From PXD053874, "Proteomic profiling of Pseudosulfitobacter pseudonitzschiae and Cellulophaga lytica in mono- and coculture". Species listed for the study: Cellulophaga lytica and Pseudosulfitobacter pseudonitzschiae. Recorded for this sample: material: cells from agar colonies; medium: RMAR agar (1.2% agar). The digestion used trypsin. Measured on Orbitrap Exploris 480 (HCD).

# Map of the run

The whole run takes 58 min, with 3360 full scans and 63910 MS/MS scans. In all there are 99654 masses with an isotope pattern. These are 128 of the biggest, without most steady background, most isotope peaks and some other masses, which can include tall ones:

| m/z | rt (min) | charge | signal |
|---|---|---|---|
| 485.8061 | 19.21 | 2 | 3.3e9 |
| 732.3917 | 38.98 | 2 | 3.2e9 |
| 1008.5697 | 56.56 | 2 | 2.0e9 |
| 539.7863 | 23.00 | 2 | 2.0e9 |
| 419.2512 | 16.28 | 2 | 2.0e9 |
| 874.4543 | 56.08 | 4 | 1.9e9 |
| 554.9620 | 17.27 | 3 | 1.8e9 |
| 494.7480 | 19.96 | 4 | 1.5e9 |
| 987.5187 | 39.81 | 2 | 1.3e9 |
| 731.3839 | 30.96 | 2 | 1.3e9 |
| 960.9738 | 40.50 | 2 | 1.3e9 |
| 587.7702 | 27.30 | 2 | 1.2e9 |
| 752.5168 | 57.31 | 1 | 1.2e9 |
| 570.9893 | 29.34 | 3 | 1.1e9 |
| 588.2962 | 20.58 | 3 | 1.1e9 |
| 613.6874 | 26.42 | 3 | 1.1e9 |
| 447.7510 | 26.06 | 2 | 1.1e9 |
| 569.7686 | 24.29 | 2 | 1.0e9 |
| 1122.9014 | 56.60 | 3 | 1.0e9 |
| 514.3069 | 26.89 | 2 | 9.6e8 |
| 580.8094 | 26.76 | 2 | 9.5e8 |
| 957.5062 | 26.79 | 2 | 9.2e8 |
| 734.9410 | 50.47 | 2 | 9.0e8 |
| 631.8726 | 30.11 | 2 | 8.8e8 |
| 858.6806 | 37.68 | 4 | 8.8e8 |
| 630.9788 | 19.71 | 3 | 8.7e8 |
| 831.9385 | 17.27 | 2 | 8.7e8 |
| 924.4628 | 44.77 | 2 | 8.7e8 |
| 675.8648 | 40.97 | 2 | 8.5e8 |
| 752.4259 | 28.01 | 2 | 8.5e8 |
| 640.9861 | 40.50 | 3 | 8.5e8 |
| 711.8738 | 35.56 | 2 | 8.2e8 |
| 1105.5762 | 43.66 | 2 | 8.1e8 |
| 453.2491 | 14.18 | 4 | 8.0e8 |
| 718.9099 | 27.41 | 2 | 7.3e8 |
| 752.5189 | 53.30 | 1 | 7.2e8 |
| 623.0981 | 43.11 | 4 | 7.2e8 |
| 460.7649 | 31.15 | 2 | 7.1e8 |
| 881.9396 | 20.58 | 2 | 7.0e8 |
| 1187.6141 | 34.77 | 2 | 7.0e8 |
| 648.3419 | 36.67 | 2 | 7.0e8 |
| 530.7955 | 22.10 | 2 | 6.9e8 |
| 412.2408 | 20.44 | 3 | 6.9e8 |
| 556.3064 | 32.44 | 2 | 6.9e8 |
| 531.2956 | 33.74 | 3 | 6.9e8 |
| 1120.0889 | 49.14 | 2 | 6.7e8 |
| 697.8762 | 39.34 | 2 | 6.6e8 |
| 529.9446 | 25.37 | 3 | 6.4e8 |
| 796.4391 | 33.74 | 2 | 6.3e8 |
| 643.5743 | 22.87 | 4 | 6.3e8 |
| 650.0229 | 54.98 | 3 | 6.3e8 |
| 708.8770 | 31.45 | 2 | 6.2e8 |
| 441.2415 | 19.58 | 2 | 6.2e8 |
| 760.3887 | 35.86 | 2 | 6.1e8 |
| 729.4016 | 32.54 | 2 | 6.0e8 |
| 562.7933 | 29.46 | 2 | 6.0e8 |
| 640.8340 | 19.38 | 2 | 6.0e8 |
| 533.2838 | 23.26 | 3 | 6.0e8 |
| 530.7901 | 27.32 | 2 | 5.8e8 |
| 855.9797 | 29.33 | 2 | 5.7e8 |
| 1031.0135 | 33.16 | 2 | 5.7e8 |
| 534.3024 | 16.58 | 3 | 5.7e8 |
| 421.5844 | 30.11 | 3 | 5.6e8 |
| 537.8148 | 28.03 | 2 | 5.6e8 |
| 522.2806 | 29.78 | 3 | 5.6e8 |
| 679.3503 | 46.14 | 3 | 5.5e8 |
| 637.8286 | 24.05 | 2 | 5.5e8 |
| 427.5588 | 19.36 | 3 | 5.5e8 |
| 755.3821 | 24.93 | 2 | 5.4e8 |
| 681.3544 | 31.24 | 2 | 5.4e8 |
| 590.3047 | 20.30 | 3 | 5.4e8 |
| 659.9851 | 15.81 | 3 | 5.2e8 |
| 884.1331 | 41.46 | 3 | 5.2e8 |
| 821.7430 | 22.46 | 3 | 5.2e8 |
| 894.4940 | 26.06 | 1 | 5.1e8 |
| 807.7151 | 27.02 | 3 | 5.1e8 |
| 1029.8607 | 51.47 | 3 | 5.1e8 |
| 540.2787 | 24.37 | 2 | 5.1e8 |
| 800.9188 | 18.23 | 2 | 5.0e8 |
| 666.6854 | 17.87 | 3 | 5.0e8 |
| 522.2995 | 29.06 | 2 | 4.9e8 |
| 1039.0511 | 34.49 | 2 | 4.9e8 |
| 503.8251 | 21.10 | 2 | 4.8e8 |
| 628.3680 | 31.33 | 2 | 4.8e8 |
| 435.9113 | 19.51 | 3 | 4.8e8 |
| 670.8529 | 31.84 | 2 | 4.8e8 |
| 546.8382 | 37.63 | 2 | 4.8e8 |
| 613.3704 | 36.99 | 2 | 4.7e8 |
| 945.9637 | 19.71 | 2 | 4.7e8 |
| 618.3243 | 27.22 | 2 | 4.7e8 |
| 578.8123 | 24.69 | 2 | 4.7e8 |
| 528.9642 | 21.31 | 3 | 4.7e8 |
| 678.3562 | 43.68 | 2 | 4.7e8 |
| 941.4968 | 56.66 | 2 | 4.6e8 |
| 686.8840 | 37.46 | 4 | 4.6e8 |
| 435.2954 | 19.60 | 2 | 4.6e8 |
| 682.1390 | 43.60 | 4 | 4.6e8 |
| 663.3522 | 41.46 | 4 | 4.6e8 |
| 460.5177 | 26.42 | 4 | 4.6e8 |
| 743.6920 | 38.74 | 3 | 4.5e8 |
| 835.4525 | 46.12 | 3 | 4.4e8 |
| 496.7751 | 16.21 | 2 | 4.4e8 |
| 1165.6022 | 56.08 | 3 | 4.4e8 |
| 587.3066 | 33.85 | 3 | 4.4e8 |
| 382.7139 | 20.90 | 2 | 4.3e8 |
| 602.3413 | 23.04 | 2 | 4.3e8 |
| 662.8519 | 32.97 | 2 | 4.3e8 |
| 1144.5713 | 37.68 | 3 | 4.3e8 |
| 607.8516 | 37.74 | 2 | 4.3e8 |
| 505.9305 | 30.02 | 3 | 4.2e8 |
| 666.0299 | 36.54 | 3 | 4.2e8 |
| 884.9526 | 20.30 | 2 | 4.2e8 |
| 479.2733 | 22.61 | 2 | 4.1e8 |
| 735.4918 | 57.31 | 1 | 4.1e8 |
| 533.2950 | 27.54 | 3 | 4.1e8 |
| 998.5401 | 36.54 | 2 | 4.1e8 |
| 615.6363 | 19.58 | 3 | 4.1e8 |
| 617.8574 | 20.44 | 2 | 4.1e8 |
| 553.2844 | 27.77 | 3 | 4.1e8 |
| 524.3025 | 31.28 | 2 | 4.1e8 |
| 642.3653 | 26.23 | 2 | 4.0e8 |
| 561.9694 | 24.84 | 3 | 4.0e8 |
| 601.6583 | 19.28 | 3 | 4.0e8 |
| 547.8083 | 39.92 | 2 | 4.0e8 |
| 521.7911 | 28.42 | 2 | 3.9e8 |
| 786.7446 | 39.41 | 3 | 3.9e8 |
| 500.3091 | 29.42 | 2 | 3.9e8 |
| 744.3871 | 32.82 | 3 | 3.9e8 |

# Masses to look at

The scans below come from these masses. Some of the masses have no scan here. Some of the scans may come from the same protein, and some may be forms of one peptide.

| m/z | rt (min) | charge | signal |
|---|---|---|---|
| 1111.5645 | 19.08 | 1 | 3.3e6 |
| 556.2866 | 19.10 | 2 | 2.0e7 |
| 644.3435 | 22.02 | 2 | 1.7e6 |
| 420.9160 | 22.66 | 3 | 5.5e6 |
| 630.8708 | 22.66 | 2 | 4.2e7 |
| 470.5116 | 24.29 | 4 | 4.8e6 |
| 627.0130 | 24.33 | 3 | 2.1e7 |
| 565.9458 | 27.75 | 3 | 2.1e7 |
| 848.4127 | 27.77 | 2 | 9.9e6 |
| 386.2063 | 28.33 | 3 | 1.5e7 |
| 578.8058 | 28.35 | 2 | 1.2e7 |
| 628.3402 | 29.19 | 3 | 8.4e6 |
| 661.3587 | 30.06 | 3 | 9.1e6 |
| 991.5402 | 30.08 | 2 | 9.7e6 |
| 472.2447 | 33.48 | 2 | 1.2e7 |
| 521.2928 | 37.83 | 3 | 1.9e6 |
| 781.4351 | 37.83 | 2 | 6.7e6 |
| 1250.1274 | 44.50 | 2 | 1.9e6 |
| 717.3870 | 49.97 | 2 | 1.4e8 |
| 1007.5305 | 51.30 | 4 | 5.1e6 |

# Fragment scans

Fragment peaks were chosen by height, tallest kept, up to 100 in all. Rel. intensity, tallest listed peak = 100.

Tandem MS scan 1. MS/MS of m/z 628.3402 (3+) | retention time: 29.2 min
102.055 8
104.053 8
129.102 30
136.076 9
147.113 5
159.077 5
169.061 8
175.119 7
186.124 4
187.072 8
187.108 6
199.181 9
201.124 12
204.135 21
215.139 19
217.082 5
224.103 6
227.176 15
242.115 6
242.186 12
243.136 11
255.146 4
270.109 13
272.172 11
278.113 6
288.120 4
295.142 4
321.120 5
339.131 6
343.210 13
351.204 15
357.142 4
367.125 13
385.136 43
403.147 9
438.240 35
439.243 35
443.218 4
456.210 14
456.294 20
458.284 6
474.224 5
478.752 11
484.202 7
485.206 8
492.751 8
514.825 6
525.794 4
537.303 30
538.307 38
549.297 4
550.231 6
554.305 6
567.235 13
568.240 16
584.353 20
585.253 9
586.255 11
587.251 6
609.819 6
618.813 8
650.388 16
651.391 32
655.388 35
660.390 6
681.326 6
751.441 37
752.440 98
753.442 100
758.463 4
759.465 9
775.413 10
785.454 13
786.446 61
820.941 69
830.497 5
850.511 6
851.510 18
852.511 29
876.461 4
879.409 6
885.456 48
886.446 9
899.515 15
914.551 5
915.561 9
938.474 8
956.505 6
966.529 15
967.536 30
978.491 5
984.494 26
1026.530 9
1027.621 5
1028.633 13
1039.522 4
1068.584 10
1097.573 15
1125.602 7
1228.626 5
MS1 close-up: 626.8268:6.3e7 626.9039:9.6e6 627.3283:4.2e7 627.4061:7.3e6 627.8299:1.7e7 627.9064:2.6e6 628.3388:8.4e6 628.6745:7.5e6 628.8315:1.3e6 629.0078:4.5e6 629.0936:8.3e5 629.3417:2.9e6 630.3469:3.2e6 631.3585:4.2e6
Peak identities: {"820.941": "y15^2+", "885.456": "y16^2+", "655.388": "y6", "984.494": "b9", "456.294": "y4", "584.353": "y5", "215.139": "a2", "1097.573": "b10", "899.515": "y8", "343.210": "y3", "272.172": "y2", "243.136": "b2", "102.055": "immonium E", "104.053": "immonium M", "492.751": "b9^2+", "175.119": "y1", "956.505": "a9", "1228.626": "b11", "549.297": "b10^2+", "443.218": "b8^2+", "255.146": "y2-NH3", "876.461": "y16-H2O^2+"}
First choice: IESMRPNGVLMAQIAPR, probability 99%
Source protein: Amidohydrolase 3 (Celly_0273, F0RH70)

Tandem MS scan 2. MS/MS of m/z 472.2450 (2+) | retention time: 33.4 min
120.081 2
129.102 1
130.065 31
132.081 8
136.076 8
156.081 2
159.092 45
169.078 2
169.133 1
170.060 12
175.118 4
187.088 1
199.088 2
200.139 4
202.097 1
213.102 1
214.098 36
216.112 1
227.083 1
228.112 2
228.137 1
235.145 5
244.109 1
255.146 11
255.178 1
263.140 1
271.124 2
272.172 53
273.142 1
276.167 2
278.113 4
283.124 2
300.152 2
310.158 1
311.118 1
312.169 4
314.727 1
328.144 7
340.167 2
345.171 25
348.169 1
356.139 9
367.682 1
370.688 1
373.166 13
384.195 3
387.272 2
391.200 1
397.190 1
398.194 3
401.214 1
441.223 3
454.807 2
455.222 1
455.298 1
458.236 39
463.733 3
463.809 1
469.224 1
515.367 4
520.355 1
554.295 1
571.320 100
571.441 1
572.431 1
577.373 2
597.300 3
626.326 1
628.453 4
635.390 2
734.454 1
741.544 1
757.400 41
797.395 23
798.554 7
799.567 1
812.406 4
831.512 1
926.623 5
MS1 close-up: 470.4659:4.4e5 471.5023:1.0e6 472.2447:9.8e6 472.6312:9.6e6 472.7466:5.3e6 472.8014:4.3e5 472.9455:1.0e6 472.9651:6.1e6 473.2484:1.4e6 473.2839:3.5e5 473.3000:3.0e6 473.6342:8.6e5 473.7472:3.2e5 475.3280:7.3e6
Peak identities: {"571.320": "y5", "272.172": "y2", "159.092": "immonium W", "757.400": "y6", "458.236": "y4", "345.171": "a2", "373.166": "b2", "255.146": "y2-NH3", "175.118": "y1", "463.733": "precursor-NH3^2+", "554.295": "y5-NH3", "370.688": "y6-NH3^2+", "401.214": "y3"}
First choice: WWLGEPR, probability 99%
Source protein: Amidohydrolase 3 (Celly_0273, F0RH70)

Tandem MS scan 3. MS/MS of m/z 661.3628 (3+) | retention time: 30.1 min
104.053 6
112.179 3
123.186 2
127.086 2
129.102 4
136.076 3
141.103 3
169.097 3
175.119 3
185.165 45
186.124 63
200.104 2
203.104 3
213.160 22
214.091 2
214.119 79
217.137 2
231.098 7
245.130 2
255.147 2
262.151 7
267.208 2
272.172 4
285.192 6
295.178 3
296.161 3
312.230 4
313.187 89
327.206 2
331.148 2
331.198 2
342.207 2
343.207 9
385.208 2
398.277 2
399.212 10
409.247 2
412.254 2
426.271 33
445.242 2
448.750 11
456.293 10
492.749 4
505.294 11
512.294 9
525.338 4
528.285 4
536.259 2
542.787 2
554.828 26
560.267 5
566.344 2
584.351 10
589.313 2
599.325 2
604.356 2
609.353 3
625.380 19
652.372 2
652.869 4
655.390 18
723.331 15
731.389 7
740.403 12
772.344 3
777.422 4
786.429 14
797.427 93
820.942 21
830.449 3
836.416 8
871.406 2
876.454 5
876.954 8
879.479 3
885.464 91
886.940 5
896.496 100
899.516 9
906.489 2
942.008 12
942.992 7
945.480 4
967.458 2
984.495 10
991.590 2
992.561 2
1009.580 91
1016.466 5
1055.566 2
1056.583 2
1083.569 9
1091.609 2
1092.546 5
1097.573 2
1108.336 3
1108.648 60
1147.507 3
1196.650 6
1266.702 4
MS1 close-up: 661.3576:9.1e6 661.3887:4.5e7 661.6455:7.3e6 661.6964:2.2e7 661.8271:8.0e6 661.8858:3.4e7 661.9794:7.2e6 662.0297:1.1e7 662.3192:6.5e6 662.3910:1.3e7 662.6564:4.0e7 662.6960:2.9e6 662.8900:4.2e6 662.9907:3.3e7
Against scan 1, the neutral mass is about 99.07 Da heavier. The peaks in common include scan 1's y2, y3, y4, y5, y6, y8, y15^2+ and y16^2+. Moved by the same mass, divided by the ion's charge: that scan's b2 to 342.207 (b3 here), b8^2+ to 492.749 (b9^2+ here), b9 to 1083.569 (b10 here), b10 to 1196.650 (b11 here).
Peak identities: {"885.464": "y16^2+", "185.165": "a2", "213.160": "b2", "820.942": "y15^2+", "655.390": "y6", "786.429": "y7", "942.008": "y17^2+", "984.495": "b9", "584.351": "y5", "456.293": "y4", "899.516": "y8", "1083.569": "b10", "343.207": "y3", "876.954": "y16-NH3^2+", "1196.650": "b11", "104.053": "immonium M", "876.454": "y16-H2O^2+", "272.172": "y2", "1266.702": "y12", "492.749": "b9^2+", "777.422": "y14^2+", "175.119": "y1", "967.458": "b9-NH3", "342.207": "b3", "385.208": "y7-NH3^2+", "1055.566": "a10", "255.147": "y2-NH3"}
First choice: VIESMRPNGVLMAQIAPR, probability 99%
Source protein: Amidohydrolase 3 (Celly_0273, F0RH70)
Likely also present: NVVIVGDILHSR (2+, m/z 661.39): b2 214.119, y2 262.151, b3 313.187, y3 399.212, b4 426.271, y4 512.294, b5 525.338, y5 625.380, y6 740.403, y7 797.427, y8 896.496, y9 1009.580, y10 1108.648

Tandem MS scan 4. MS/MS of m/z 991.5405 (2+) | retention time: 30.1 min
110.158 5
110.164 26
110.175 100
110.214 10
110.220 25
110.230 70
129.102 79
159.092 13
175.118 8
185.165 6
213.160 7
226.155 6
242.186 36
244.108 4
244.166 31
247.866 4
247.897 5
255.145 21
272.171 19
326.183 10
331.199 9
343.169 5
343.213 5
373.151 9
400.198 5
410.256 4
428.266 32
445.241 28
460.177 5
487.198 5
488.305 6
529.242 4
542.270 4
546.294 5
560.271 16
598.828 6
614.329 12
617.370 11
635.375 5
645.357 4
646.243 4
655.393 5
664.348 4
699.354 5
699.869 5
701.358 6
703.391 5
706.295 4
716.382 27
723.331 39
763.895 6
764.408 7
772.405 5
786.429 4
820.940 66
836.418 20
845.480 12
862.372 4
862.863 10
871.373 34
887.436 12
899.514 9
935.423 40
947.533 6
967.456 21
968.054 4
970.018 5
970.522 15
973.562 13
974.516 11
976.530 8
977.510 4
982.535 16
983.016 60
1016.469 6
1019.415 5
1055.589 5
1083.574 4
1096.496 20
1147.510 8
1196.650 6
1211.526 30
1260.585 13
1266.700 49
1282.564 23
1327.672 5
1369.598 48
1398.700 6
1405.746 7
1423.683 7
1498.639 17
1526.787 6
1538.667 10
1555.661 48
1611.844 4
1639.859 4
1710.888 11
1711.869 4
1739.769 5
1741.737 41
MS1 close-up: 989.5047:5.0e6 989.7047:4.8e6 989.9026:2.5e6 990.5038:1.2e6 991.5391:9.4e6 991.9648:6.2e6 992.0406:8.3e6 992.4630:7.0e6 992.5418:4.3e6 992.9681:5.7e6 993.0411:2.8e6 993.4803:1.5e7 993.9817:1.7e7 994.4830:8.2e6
The same neutral mass as scan 3, in a different charge state and at about the same time. The peaks in common include scan 3's y1, y2, y3, y6, y7, y8, y12 and y15^2+.
Peak identities: {"820.940": "y15^2+", "983.016": "precursor-NH3^2+", "1266.700": "y12", "716.382": "b6", "967.456": "b9-NH3", "255.145": "y2-NH3", "272.171": "y2", "560.271": "b5", "982.535": "precursor-H2O^2+", "1710.888": "b16", "326.183": "y3-NH3", "899.514": "y8", "175.118": "y1", "1405.746": "y13-NH3", "213.160": "b2", "185.165": "a2", "1196.650": "b11", "1398.700": "b13", "763.895": "b14^2+", "1526.787": "b14", "598.828": "b11^2+", "703.391": "y13-NH3^2+", "655.393": "y6", "699.869": "b13^2+", "343.213": "y3", "699.354": "b6-NH3", "1055.589": "y10", "1327.672": "b12", "542.270": "b5-H2O", "1639.859": "b15", "1083.574": "b10", "664.348": "b12^2+", "786.429": "y7"}
First choice: VIESMRPNGVLMAQIAPR, probability 99%
Source protein: Amidohydrolase 3 (Celly_0273, F0RH70)
Likely also present: LKWGESADEMIYDNSPK (2+, m/z 991.96): b2 242.186, y2 244.166, y3 331.199, b3 428.266, y4 445.241, b5 614.329, b6 701.358, y6 723.331, y7 836.418, b9 1016.469, y9 1096.496, b10 1147.510, y10 1211.526, y11 1282.564, y12 1369.598, y13 1498.639, y14 1555.661, b15 1739.769, y15 1741.737

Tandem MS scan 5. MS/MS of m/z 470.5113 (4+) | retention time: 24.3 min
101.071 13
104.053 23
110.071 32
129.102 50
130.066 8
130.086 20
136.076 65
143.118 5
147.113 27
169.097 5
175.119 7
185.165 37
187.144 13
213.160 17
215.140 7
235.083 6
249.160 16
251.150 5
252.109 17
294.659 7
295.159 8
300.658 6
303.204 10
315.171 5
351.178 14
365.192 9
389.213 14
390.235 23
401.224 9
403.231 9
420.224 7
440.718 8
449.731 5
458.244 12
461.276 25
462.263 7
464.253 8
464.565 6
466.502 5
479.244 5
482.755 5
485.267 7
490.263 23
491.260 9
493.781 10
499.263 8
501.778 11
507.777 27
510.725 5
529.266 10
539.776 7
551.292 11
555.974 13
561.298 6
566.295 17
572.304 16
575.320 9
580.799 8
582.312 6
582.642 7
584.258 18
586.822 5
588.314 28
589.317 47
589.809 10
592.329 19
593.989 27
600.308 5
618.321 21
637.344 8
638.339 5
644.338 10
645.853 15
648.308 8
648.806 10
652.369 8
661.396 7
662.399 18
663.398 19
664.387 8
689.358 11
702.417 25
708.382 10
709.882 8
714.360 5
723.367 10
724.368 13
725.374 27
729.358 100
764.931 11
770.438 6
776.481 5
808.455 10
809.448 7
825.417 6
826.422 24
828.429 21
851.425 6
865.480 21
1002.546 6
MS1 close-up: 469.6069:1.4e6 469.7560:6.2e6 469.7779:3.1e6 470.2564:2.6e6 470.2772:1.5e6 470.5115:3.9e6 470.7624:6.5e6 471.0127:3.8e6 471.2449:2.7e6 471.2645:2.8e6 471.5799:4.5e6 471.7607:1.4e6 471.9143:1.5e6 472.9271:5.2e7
Peak identities: {"136.076": "immonium Y", "129.102": "y1-H2O", "589.317": "b10^2+", "110.071": "immonium H", "593.989": "y16^3+", "147.113": "y1", "507.777": "b9^2+", "461.276": "y5", "702.417": "y7", "390.235": "y4", "865.480": "y8", "130.086": "y1-NH3", "572.304": "y6-NH3", "645.853": "b11^2+", "351.178": "b3", "555.974": "y15^3+", "101.071": "immonium Q", "501.778": "y9^2+", "764.931": "y14^2+", "644.338": "y12^2+", "303.204": "y3", "708.382": "y13^2+", "365.192": "NHI internal", "580.799": "b10-NH3^2+", "709.882": "b12^2+", "499.263": "b9-NH3^2+", "637.344": "b11-NH3^2+", "1002.546": "y9", "586.822": "y11^2+"}
First choice: VNHIKDAVHYLQASGVK, probability 99%
Source protein: RNA methyltransferase, TrmH family, group 3 (Celly_2134, F0REY0)
Likely also present: MPHLLMAGATGQGK (3+, m/z 471.25): y4 389.213, b4 479.244, y5 490.263, y6 561.298, b5 592.329, y7 618.321, y8 689.358, b6 723.367, b8 851.425

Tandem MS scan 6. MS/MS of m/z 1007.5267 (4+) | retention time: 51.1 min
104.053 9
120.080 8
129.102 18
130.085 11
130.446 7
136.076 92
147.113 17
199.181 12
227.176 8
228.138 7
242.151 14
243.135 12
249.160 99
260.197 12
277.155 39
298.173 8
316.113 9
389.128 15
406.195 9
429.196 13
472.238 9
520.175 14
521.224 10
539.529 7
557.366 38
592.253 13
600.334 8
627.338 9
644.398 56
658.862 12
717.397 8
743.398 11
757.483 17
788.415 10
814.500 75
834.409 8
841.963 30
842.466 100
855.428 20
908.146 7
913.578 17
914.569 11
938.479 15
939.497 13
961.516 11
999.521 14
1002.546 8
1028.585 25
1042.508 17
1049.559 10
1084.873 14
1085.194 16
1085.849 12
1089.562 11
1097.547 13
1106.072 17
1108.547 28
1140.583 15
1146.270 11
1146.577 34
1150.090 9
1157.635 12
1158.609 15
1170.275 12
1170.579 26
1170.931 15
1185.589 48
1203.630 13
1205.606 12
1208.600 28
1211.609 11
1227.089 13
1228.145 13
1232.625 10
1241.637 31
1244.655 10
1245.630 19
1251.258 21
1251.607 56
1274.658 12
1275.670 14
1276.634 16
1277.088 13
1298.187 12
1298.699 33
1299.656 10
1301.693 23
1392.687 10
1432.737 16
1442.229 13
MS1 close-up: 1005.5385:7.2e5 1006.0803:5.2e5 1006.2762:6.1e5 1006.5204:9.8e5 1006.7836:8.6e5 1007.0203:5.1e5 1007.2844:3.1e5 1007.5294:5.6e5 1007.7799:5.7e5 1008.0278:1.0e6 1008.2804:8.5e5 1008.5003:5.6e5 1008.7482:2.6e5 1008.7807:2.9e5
Peak identities: {"136.076": "immonium Y", "814.500": "y8", "644.398": "y6", "557.366": "y5", "1298.699": "b24^2+ 13C", "1241.637": "b23^2+", "1028.585": "y10", "1301.693": "y13", "129.102": "y1-H2O", "913.578": "y9", "1106.072": "b20^2+", "757.483": "y7", "147.113": "y1", "1432.737": "y14", "389.128": "GSED internal", "1158.609": "b11", "1140.583": "b11-H2O", "1097.547": "b20-NH3^2+", "199.181": "a2", "260.197": "y2", "1157.635": "y11", "1298.187": "b24^2+", "130.085": "y1-NH3", "1232.625": "b23-H2O^2+", "1244.655": "y12", "104.053": "immonium M", "627.338": "b12-H2O^2+", "227.176": "b2", "298.173": "ISP internal", "120.080": "immonium F"}
First choice: IIAASEKTENTIYDVSFKEASAIIMGSEDVGISPSILK, probability 90%
Source protein: RNA methyltransferase, TrmH family, group 3 (Celly_2134, F0REY0)

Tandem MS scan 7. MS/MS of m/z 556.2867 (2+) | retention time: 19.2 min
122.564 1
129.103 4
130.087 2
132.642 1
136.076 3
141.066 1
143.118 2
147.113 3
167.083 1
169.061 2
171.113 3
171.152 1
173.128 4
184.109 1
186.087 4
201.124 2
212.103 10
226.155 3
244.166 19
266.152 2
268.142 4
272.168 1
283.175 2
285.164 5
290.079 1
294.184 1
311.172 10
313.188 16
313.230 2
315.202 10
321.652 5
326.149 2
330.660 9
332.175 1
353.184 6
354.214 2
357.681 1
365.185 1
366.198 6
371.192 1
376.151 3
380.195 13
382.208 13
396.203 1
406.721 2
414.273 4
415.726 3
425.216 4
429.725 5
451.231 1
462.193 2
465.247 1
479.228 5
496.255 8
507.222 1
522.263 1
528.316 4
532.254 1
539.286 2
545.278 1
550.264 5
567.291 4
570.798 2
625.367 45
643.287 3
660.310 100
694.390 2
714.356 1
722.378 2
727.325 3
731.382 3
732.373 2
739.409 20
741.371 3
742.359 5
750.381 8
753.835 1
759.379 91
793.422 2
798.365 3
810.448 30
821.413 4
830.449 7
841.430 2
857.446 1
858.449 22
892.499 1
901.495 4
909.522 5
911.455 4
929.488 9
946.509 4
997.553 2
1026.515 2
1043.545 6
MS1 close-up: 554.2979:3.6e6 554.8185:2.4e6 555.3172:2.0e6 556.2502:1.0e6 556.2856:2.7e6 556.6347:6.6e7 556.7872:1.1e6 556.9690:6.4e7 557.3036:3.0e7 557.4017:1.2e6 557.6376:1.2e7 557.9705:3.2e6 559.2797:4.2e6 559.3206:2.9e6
Peak identities: {"173.128": "a2", "129.103": "y1-H2O", "911.455": "y8", "147.113": "y1", "798.365": "y7", "727.325": "y6", "136.076": "immonium Y", "731.382": "b7-H2O", "201.124": "b2", "130.087": "y1-NH3"}
First choice: SLIAYNSESK, probability 90%
Source protein: Amidohydrolase 3 (Celly_0273, F0RH70)
Likely also present: QRPYDVVANPNVAPK (3+, m/z 556.63): y2 244.166, y3 315.202, y4 414.273, y5 528.316, y6 625.367, b5 660.310, y7 739.409, b6 759.379, y8 810.448, b7 858.449, y9 909.522, b8 929.488

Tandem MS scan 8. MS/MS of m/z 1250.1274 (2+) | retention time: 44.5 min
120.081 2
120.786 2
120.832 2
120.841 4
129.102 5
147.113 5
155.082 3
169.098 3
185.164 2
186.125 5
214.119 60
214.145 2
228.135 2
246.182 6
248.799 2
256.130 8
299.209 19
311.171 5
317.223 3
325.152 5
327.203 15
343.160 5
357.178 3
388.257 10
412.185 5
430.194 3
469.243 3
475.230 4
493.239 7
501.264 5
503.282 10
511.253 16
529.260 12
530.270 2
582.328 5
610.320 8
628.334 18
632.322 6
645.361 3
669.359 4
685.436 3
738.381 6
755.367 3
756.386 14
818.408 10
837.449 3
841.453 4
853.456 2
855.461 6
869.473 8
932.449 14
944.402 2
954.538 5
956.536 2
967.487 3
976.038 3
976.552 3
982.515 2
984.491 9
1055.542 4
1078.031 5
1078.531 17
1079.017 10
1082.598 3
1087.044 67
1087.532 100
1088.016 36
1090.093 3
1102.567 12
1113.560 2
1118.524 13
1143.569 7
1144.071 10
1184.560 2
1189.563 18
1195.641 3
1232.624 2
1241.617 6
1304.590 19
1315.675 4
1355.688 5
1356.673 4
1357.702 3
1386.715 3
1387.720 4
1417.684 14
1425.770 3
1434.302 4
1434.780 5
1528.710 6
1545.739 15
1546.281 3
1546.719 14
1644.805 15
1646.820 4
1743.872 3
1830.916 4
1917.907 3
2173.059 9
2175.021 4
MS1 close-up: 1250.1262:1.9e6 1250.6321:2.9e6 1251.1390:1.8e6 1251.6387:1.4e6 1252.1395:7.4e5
Peak identities: {"1087.044": "y20^2+", "214.119": "b3", "299.209": "y3-H2O", "1304.590": "y11", "1189.563": "y10", "1078.531": "y20-NH3^2+", "1644.805": "y14", "1545.739": "y13", "327.203": "b4", "756.386": "b9", "1417.684": "y12", "932.449": "y8", "1118.524": "y9", "529.260": "PGTSSV internal", "1144.071": "y21^2+ 13C", "503.282": "y5", "388.257": "y4", "818.408": "y7", "2173.059": "y20", "256.130": "PGT internal", "1143.569": "y21^2+", "632.322": "y6", "855.461": "b10", "1241.617": "precursor-NH3^2+", "738.381": "b9-H2O", "1528.710": "y13-NH3", "246.182": "y2", "1078.031": "y20-H2O^2+", "582.328": "b7", "343.160": "PGTS internal", "147.113": "y1", "954.538": "b11", "186.125": "a3", "129.102": "y1-H2O", "669.359": "b8", "1830.916": "y16", "430.194": "PGTSS internal", "155.082": "PG internal", "317.223": "y3", "357.178": "QLD internal", "1082.598": "b12", "1743.872": "y15", "837.449": "b10-H2O", "1917.907": "y17", "228.135": "VQ internal"}
First choice: GGVIPGTSSVVQLDAWNWEDAAVK, probability 99%
Source protein: Amidohydrolase 3 (Celly_0273, F0RH70)

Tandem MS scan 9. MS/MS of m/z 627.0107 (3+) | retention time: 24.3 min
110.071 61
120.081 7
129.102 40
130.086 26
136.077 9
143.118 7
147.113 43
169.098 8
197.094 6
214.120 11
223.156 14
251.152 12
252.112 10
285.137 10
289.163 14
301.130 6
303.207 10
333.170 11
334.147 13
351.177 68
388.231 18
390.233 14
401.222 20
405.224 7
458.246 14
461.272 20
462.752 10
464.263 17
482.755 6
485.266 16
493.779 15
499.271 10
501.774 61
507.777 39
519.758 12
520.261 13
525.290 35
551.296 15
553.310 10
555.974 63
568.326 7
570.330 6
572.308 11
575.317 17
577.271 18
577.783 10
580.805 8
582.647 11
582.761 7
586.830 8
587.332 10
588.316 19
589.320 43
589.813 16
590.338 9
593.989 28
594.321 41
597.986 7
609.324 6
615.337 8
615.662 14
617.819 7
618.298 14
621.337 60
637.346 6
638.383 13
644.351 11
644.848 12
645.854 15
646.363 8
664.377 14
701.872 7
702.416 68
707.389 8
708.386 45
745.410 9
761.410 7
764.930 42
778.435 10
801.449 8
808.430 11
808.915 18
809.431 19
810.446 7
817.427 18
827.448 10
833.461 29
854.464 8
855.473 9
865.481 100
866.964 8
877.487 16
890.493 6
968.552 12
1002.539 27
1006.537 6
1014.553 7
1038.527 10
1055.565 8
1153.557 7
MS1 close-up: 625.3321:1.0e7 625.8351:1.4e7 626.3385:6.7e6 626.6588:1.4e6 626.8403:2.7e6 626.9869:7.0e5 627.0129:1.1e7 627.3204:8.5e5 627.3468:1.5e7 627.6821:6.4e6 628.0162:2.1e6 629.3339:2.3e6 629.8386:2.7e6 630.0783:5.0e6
The same neutral mass as scan 5, at another charge and at about the same time. The peaks in common include scan 5's y9, y9^2+, y11^2+, y12^2+, y13^2+, y14^2+, y15^3+ and y16^3+.
Peak identities: {"865.481": "y8", "351.177": "b3", "702.416": "y7", "555.974": "y15^3+", "110.071": "immonium H", "501.774": "y9^2+", "621.337": "precursor-NH3^3+", "708.386": "y13^2+", "147.113": "y1", "589.320": "y6", "764.930": "y14^2+", "594.321": "y16^3+ 13C", "129.102": "y1-H2O", "507.777": "b9^2+", "833.461": "y15^2+", "593.989": "y16^3+", "1002.539": "y9", "130.086": "y1-NH3", "461.272": "y5", "808.915": "b15-NH3^2+", "817.427": "b15^2+", "464.263": "b4", "877.487": "b8", "551.296": "y10^2+", "645.854": "b11^2+", "390.233": "y4", "223.156": "HI-CO internal", "334.147": "b3-NH3", "251.152": "HI internal", "644.848": "y12^2+ 13C", "214.120": "b2", "644.351": "y12^2+", "572.308": "y6-NH3", "808.430": "b15-H2O^2+", "333.170": "b3-H2O", "587.332": "y11^2+ 13C", "778.435": "b7", "303.207": "y3", "499.271": "b9-NH3^2+", "252.112": "NH internal", "745.410": "b13^2+", "136.077": "immonium Y", "707.389": "b6", "586.830": "y11^2+", "580.805": "b10-NH3^2+", "866.964": "b16^2+", "1014.553": "b9", "890.493": "y16^2+", "197.094": "b2-NH3", "301.130": "HY internal", "637.346": "b11-NH3^2+"}
First choice: VNHIKDAVHYLQASGVK, probability 99%
Source protein: RNA methyltransferase, TrmH family, group 3 (Celly_2134, F0REY0)

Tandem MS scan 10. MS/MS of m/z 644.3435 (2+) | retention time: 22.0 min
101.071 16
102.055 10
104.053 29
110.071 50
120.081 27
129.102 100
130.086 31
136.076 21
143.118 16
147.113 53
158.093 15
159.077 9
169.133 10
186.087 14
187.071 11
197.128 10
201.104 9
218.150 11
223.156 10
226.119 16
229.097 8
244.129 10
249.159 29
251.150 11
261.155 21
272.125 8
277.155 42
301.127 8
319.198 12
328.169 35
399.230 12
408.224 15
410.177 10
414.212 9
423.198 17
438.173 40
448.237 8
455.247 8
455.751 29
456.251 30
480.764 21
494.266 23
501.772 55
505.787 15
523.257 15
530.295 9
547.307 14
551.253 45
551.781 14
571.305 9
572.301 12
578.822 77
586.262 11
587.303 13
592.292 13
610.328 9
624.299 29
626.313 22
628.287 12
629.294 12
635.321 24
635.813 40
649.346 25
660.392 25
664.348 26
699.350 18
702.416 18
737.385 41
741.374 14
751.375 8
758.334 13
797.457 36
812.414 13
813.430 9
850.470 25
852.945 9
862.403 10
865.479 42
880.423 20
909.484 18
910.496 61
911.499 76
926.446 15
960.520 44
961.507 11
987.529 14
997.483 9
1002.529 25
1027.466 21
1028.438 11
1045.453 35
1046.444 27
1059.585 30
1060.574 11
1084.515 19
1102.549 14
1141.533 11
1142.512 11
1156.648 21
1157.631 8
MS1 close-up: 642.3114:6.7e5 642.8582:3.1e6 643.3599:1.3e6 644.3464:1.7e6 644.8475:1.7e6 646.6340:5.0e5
Compared with scan 9, this peptide measures about 591.34 Da lighter. Recurring here: that scan's y1, y7, y8, y9 and y9^2+.
Peak identities: {"129.102": "y1-H2O", "501.772": "y9^2+", "147.113": "y1", "110.071": "immonium H", "865.479": "y8", "130.086": "y1-NH3", "1002.529": "y9", "136.076": "immonium Y", "880.423": "b8-H2O", "702.416": "y7", "699.350": "b6", "423.198": "b4", "101.071": "immonium Q", "226.119": "SGV-H2O internal", "572.301": "y6-NH3", "187.071": "b2", "586.262": "b5", "244.129": "SGV internal", "414.212": "b7^2+", "159.077": "a2"}
First choice: DAVHYLQASGVK, probability 90%
Source protein: RNA methyltransferase, TrmH family, group 3 (Celly_2134, F0REY0)

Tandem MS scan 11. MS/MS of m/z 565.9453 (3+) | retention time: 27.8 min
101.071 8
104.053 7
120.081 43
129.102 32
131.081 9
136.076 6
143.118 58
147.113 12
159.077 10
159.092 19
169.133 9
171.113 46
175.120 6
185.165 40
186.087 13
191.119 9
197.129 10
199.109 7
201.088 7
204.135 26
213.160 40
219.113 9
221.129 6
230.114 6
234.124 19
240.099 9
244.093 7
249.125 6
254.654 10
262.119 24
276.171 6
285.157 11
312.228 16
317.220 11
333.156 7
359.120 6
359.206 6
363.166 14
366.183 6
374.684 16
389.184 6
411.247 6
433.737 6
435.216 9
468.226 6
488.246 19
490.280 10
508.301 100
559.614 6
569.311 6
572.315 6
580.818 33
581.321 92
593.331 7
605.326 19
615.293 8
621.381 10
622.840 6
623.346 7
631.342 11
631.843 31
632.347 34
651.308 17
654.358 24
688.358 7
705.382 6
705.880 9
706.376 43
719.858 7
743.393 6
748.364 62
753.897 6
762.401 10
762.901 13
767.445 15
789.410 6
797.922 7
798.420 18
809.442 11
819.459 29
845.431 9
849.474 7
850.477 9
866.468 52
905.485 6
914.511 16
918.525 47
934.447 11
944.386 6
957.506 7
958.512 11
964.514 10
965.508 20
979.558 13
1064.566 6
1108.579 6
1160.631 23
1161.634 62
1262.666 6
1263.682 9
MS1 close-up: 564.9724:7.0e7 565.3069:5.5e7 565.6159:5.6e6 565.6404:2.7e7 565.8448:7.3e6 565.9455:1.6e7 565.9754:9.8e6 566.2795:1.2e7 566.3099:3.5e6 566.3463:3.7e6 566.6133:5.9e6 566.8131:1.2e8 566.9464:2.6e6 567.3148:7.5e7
Peak identities: {"508.301": "y4", "581.321": "y11-H2O^2+", "1161.634": "y11-H2O", "866.468": "y8", "979.558": "y9", "809.442": "y7", "254.654": "y4^2+", "621.381": "y5", "490.280": "y9^2+", "159.077": "b2", "131.081": "a2", "101.071": "immonium Q", "104.053": "immonium M", "944.386": "b10", "175.120": "y1", "359.120": "DDQ internal", "433.737": "y8^2+", "411.247": "y3"}
First choice: ASDDQAEIGGMIPHVR, probability 99%
Source protein: Amidohydrolase 3 (Celly_0273, F0RH70)
Likely also present: VANFTPVDQKFEIGK (3+, m/z 564.97): y1 147.113, b2 171.113, y2 204.135, b3 285.157, y3 317.220, y5 593.331, y8 964.514, y10 1160.631

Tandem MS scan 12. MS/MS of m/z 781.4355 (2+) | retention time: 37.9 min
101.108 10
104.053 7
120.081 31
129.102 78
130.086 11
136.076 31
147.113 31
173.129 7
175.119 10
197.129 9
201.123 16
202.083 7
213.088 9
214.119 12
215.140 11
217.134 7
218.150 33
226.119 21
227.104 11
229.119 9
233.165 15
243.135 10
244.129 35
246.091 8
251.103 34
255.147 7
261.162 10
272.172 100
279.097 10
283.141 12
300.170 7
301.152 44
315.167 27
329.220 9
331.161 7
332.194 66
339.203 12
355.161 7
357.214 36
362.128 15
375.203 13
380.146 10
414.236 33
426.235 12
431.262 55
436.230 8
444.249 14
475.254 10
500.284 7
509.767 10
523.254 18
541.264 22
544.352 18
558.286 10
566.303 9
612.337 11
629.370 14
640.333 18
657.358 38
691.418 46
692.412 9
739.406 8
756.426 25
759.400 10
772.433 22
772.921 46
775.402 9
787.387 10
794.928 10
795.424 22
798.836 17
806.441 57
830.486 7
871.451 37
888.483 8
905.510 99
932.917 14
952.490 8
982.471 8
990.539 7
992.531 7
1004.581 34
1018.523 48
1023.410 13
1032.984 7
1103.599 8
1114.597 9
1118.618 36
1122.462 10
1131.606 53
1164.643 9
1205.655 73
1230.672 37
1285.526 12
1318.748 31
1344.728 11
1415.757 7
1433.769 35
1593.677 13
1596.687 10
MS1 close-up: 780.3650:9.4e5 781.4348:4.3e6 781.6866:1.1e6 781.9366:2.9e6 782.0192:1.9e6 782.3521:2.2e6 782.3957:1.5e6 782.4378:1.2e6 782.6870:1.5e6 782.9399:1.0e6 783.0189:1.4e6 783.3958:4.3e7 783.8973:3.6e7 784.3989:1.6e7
Peak identities: {"905.510": "y8", "129.102": "y1-H2O", "1205.655": "y11", "332.194": "y3", "806.441": "y7", "431.262": "y4", "1131.606": "b10", "1018.523": "b9", "772.921": "precursor-NH3^2+", "691.418": "y6", "301.152": "SNV internal", "657.358": "b6", "871.451": "b8", "1230.672": "b11", "357.214": "b3", "1118.618": "y10", "244.129": "b2", "1433.769": "y13", "1004.581": "y9", "414.236": "y4-NH3", "218.150": "y2", "1318.748": "y12", "120.081": "immonium F", "147.113": "y1", "315.167": "y3-NH3", "756.426": "b7", "541.264": "b5-NH3", "772.433": "precursor-H2O^2+", "226.119": "b2-H2O", "544.352": "y5", "640.333": "b6-NH3", "201.123": "y2-NH3", "233.165": "FI-CO internal", "444.249": "b4", "339.203": "b3-H2O", "214.119": "NV internal", "283.141": "SNV-H2O internal", "426.235": "b4-H2O", "130.086": "y1-NH3", "1344.728": "b12", "227.104": "b2-NH3", "101.108": "a1", "261.162": "FI internal", "475.254": "VDFI internal", "558.286": "b5", "509.767": "b9^2+", "566.303": "b10^2+", "329.220": "a3", "229.119": "DI internal", "739.406": "b7-NH3", "888.483": "y8-NH3", "436.230": "b8^2+", "202.083": "SN internal", "1415.757": "b13"}
First choice: KDISNVVDFIVNAK, probability 99%
Source protein: Amidohydrolase 3 (Celly_0273, F0RH70)

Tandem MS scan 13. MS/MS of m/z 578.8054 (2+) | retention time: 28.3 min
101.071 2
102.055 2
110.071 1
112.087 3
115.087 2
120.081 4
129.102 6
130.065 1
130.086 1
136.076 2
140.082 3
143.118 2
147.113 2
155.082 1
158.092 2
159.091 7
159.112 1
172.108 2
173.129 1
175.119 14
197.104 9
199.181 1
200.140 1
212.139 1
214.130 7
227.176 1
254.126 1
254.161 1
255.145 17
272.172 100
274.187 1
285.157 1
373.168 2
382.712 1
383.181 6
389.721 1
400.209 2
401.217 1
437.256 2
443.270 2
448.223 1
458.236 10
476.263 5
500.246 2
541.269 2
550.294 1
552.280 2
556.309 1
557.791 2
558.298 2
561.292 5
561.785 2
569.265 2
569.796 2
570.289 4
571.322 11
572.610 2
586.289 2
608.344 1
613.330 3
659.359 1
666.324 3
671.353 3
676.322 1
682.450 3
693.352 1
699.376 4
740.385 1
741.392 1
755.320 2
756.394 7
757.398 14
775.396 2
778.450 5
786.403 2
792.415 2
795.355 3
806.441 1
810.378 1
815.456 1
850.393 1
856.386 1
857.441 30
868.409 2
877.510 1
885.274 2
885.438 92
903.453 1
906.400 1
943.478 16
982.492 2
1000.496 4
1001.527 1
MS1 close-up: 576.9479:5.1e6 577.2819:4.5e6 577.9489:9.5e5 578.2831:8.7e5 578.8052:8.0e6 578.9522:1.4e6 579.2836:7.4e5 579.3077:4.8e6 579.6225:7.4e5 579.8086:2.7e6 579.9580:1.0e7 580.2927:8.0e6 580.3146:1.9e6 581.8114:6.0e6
Relative to scan 2, this peptide measures about 213.12 Da heavier. The peaks in common include that scan's y1, y2, y3, y4, y5 and y6. Moved by the same mass: that scan's b2 to 586.289 (b4 here).
Peak identities: {"272.172": "y2", "885.438": "b7", "857.441": "a7", "255.145": "y2-NH3", "943.478": "y7", "175.119": "y1", "757.398": "y6", "571.322": "y5", "458.236": "y4", "197.104": "b2-NH3", "214.130": "b2", "756.394": "b6", "159.091": "immonium W", "383.181": "b3-NH3", "699.376": "b5", "570.289": "precursor-NH3^2+", "112.087": "immonium R-NH3", "982.492": "b8", "400.209": "b3", "586.289": "b4", "158.092": "y1-NH3", "373.168": "WW internal", "569.265": "b4-NH3", "102.055": "immonium E", "569.796": "precursor-H2O^2+", "868.409": "b7-NH3", "550.294": "y8^2+", "254.161": "y2-H2O", "401.217": "y3"}
First choice: GRWWLGEPR, probability 99%
Source protein: Amidohydrolase 3 (Celly_0273, F0RH70)

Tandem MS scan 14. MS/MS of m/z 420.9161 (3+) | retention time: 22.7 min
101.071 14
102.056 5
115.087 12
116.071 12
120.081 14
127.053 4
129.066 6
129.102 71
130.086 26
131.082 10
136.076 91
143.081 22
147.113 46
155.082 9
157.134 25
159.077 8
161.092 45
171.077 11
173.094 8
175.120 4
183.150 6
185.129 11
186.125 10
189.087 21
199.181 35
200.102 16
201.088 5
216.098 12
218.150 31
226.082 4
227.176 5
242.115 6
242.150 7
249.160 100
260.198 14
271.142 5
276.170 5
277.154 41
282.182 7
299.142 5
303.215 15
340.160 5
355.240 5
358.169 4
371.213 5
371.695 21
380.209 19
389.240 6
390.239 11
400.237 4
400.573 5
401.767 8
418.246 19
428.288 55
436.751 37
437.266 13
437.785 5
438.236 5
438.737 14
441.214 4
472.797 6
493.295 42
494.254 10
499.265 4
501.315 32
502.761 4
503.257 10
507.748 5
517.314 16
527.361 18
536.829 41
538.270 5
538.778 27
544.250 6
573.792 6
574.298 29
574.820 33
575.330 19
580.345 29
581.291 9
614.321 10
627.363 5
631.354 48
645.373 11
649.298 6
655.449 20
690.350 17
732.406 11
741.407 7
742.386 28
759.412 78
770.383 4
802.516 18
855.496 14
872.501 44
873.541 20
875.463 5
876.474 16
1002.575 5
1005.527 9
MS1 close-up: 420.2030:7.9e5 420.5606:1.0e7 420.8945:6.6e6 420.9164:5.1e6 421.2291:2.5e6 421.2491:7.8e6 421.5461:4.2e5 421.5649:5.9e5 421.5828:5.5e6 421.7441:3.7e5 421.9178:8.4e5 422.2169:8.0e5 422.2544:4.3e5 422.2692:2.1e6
Peak identities: {"129.102": "y1-H2O", "428.288": "y4", "147.113": "y1", "161.092": "a2", "536.829": "y11^2+", "501.315": "y10^2+", "218.150": "y2", "580.345": "y12^2+", "130.086": "y1-NH3", "189.087": "b2", "873.541": "y8", "655.449": "y6", "418.246": "AAFK internal", "802.516": "y7", "527.361": "y5", "200.102": "AGA internal", "120.081": "immonium F", "216.098": "SAG internal", "171.077": "b2-H2O", "401.767": "y7^2+", "282.182": "PIA internal", "472.797": "y9^2+", "242.115": "b3-H2O", "271.142": "AGAA internal", "441.214": "b6-H2O"}
First choice: TSAGAAFKVPIAK, probability 99%
Source protein: RNA methyltransferase, TrmH family, group 3 (Celly_2134, F0REY0)

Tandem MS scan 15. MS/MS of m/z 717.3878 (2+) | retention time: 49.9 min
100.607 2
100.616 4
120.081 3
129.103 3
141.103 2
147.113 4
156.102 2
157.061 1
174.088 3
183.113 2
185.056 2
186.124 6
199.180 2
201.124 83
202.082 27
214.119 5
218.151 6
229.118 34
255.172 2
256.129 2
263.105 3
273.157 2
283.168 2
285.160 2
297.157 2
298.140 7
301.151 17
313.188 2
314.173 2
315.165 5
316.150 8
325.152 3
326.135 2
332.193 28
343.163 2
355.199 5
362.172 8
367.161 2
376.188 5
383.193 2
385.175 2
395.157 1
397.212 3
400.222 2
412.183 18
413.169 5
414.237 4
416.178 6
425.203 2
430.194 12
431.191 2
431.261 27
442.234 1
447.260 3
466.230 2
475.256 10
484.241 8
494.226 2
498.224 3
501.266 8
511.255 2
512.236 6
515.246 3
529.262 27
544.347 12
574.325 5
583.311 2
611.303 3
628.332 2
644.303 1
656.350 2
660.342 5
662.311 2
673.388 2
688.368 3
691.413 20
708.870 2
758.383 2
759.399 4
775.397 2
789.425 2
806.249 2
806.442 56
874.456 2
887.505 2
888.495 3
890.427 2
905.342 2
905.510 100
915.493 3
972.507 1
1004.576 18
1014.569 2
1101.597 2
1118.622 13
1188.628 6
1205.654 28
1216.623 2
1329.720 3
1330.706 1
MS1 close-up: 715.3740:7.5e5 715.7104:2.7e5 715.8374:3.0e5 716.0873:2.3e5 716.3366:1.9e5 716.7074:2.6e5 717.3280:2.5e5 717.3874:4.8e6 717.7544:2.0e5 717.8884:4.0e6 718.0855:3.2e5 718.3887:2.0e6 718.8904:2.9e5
Relative to scan 12, the neutral mass is about 128.10 Da lighter. Shared peaks include scan 12's y4, y5, y6, y7, y8, y9, y10 and y11. Moved by the same mass: scan 12's b3 to 229.118 (b2 here), b4 to 316.150 (b3 here), b5 to 430.194 (b4 here), b6 to 529.262 (b5 here), b7 to 628.332 (b6 here).
Peak identities: {"905.510": "y8", "201.124": "a2", "806.442": "y7", "229.118": "b2", "332.193": "y3", "1205.654": "y11", "431.261": "y4", "202.082": "SN internal", "529.262": "b5", "691.413": "y6", "1004.576": "y9", "412.183": "b4-H2O", "301.151": "SNV internal", "1118.622": "y10", "430.194": "b4", "544.347": "y5", "475.256": "VDFI internal", "316.150": "b3", "362.172": "VDF internal", "501.266": "a5", "298.140": "b3-H2O", "1188.628": "y11-NH3", "512.236": "b5-NH3", "218.151": "y2", "186.124": "NV-CO internal", "315.165": "y3-NH3", "413.169": "b4-NH3", "214.119": "NV internal", "376.188": "DFI internal", "147.113": "y1", "414.237": "y4-NH3", "120.081": "immonium F", "263.105": "DF internal", "611.303": "b6-NH3", "174.088": "SN-CO internal", "129.103": "y1-H2O", "400.222": "SNVV internal", "1216.623": "b11", "511.255": "b5-H2O", "628.332": "b6", "887.505": "y8-H2O", "1101.597": "y10-NH3", "313.188": "NVV internal", "314.173": "VVD internal", "708.870": "precursor-NH3^2+", "890.427": "b8"}
First choice: DISNVVDFIVNAK, probability 99%
Source protein: Amidohydrolase 3 (Celly_0273, F0RH70)

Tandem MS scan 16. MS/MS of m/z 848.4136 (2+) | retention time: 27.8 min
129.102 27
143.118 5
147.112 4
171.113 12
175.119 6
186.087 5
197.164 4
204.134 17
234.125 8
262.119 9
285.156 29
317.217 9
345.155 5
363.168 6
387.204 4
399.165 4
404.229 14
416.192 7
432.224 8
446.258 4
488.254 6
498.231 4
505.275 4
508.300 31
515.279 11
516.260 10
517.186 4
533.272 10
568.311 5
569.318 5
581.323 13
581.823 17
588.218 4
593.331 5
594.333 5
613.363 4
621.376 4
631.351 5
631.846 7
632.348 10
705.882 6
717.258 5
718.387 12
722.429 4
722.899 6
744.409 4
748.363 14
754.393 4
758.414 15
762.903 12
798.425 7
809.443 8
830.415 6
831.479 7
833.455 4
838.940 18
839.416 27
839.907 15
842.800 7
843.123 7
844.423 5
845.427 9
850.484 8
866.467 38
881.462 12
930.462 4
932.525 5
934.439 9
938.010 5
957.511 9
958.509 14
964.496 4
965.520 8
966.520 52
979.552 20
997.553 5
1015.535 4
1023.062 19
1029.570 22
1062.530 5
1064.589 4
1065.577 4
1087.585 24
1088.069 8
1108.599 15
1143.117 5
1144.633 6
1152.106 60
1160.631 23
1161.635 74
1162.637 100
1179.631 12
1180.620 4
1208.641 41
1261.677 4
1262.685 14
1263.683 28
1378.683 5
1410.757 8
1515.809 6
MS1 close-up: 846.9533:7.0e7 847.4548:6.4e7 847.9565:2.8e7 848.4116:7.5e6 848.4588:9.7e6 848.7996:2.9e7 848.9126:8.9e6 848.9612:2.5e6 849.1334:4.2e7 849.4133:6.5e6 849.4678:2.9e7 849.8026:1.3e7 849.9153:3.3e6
Same neutral mass as scan 11, in a different charge state and at about the same time. Recurring here: scan 11's y1, y4, y5, y7, y8 and y9.
Peak identities: {"1162.637": "y11-H2O 13C", "1161.635": "y11-H2O", "866.467": "y8", "508.300": "y4", "839.416": "precursor-H2O^2+", "979.552": "y9", "581.823": "y11-H2O^2+ 13C", "839.907": "precursor-NH3^2+", "1108.599": "y10", "581.323": "y11-H2O^2+", "1179.631": "y11", "809.443": "y7", "175.119": "y1", "717.258": "b7", "588.218": "b6", "517.186": "b5", "621.376": "y5"}
First choice: ASDDQAEIGGMIPHVR, probability 99%
Source protein: Amidohydrolase 3 (Celly_0273, F0RH70)
Likely also present: VANFTPVDQKFEIGK (2+, m/z 846.95): y1 147.112, b2 171.113, y2 204.134, b3 285.156, y3 317.217, b4 432.224, y4 446.258, b5 533.272, y5 593.331, b8 844.423, y10 1160.631, y11 1261.677

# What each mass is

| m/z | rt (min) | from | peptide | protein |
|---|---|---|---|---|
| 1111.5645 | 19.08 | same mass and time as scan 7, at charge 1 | SLIAYNSESK | Amidohydrolase 3 (F0RH70) |
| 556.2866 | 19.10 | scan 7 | SLIAYNSESK | Amidohydrolase 3 (F0RH70) |
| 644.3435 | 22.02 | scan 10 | DAVHYLQASGVK | RNA methyltransferase, TrmH family, group 3 (F0REY0) |
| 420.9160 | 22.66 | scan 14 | TSAGAAFKVPIAK | RNA methyltransferase, TrmH family, group 3 (F0REY0) |
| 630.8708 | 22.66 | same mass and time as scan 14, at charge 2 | TSAGAAFKVPIAK | RNA methyltransferase, TrmH family, group 3 (F0REY0) |
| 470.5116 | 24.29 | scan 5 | VNHIKDAVHYLQASGVK | RNA methyltransferase, TrmH family, group 3 (F0REY0) |
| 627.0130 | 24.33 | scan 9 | VNHIKDAVHYLQASGVK | RNA methyltransferase, TrmH family, group 3 (F0REY0) |
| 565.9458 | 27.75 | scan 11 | ASDDQAEIGGMIPHVR | Amidohydrolase 3 (F0RH70) |
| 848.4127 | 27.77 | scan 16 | ASDDQAEIGGMIPHVR | Amidohydrolase 3 (F0RH70) |
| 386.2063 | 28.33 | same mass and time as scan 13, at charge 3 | GRWWLGEPR | Amidohydrolase 3 (F0RH70) |
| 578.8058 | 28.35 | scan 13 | GRWWLGEPR | Amidohydrolase 3 (F0RH70) |
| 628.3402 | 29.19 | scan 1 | IESMRPNGVLMAQIAPR | Amidohydrolase 3 (F0RH70) |
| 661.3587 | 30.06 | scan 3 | VIESMRPNGVLMAQIAPR | Amidohydrolase 3 (F0RH70) |
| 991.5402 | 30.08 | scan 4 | VIESMRPNGVLMAQIAPR | Amidohydrolase 3 (F0RH70) |
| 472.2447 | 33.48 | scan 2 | WWLGEPR | Amidohydrolase 3 (F0RH70) |
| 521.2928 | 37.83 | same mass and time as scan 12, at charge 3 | KDISNVVDFIVNAK | Amidohydrolase 3 (F0RH70) |
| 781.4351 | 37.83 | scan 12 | KDISNVVDFIVNAK | Amidohydrolase 3 (F0RH70) |
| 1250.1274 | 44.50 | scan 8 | GGVIPGTSSVVQLDAWNWEDAAVK | Amidohydrolase 3 (F0RH70) |
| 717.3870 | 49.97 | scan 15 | DISNVVDFIVNAK | Amidohydrolase 3 (F0RH70) |
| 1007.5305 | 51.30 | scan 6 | IIAASEKTENTIYDVSFKEASAIIMGSEDVGISPSILK | RNA methyltransferase, TrmH family, group 3 (F0REY0) |

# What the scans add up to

- Scans 1, 2, 3, 4, 7, 8, 11, 12, 13, 15 and 16: 9 peptides of Amidohydrolase 3 (Celly_0273, F0RH70). These scans cover residues 103-170, 186-194 and 204-217 of its 431 residues.
- Scans 5, 6, 9, 10 and 14: 4 peptides of RNA methyltransferase, TrmH family, group 3 (Celly_2134, F0REY0). These scans cover residues 142-209 of its 245 residues.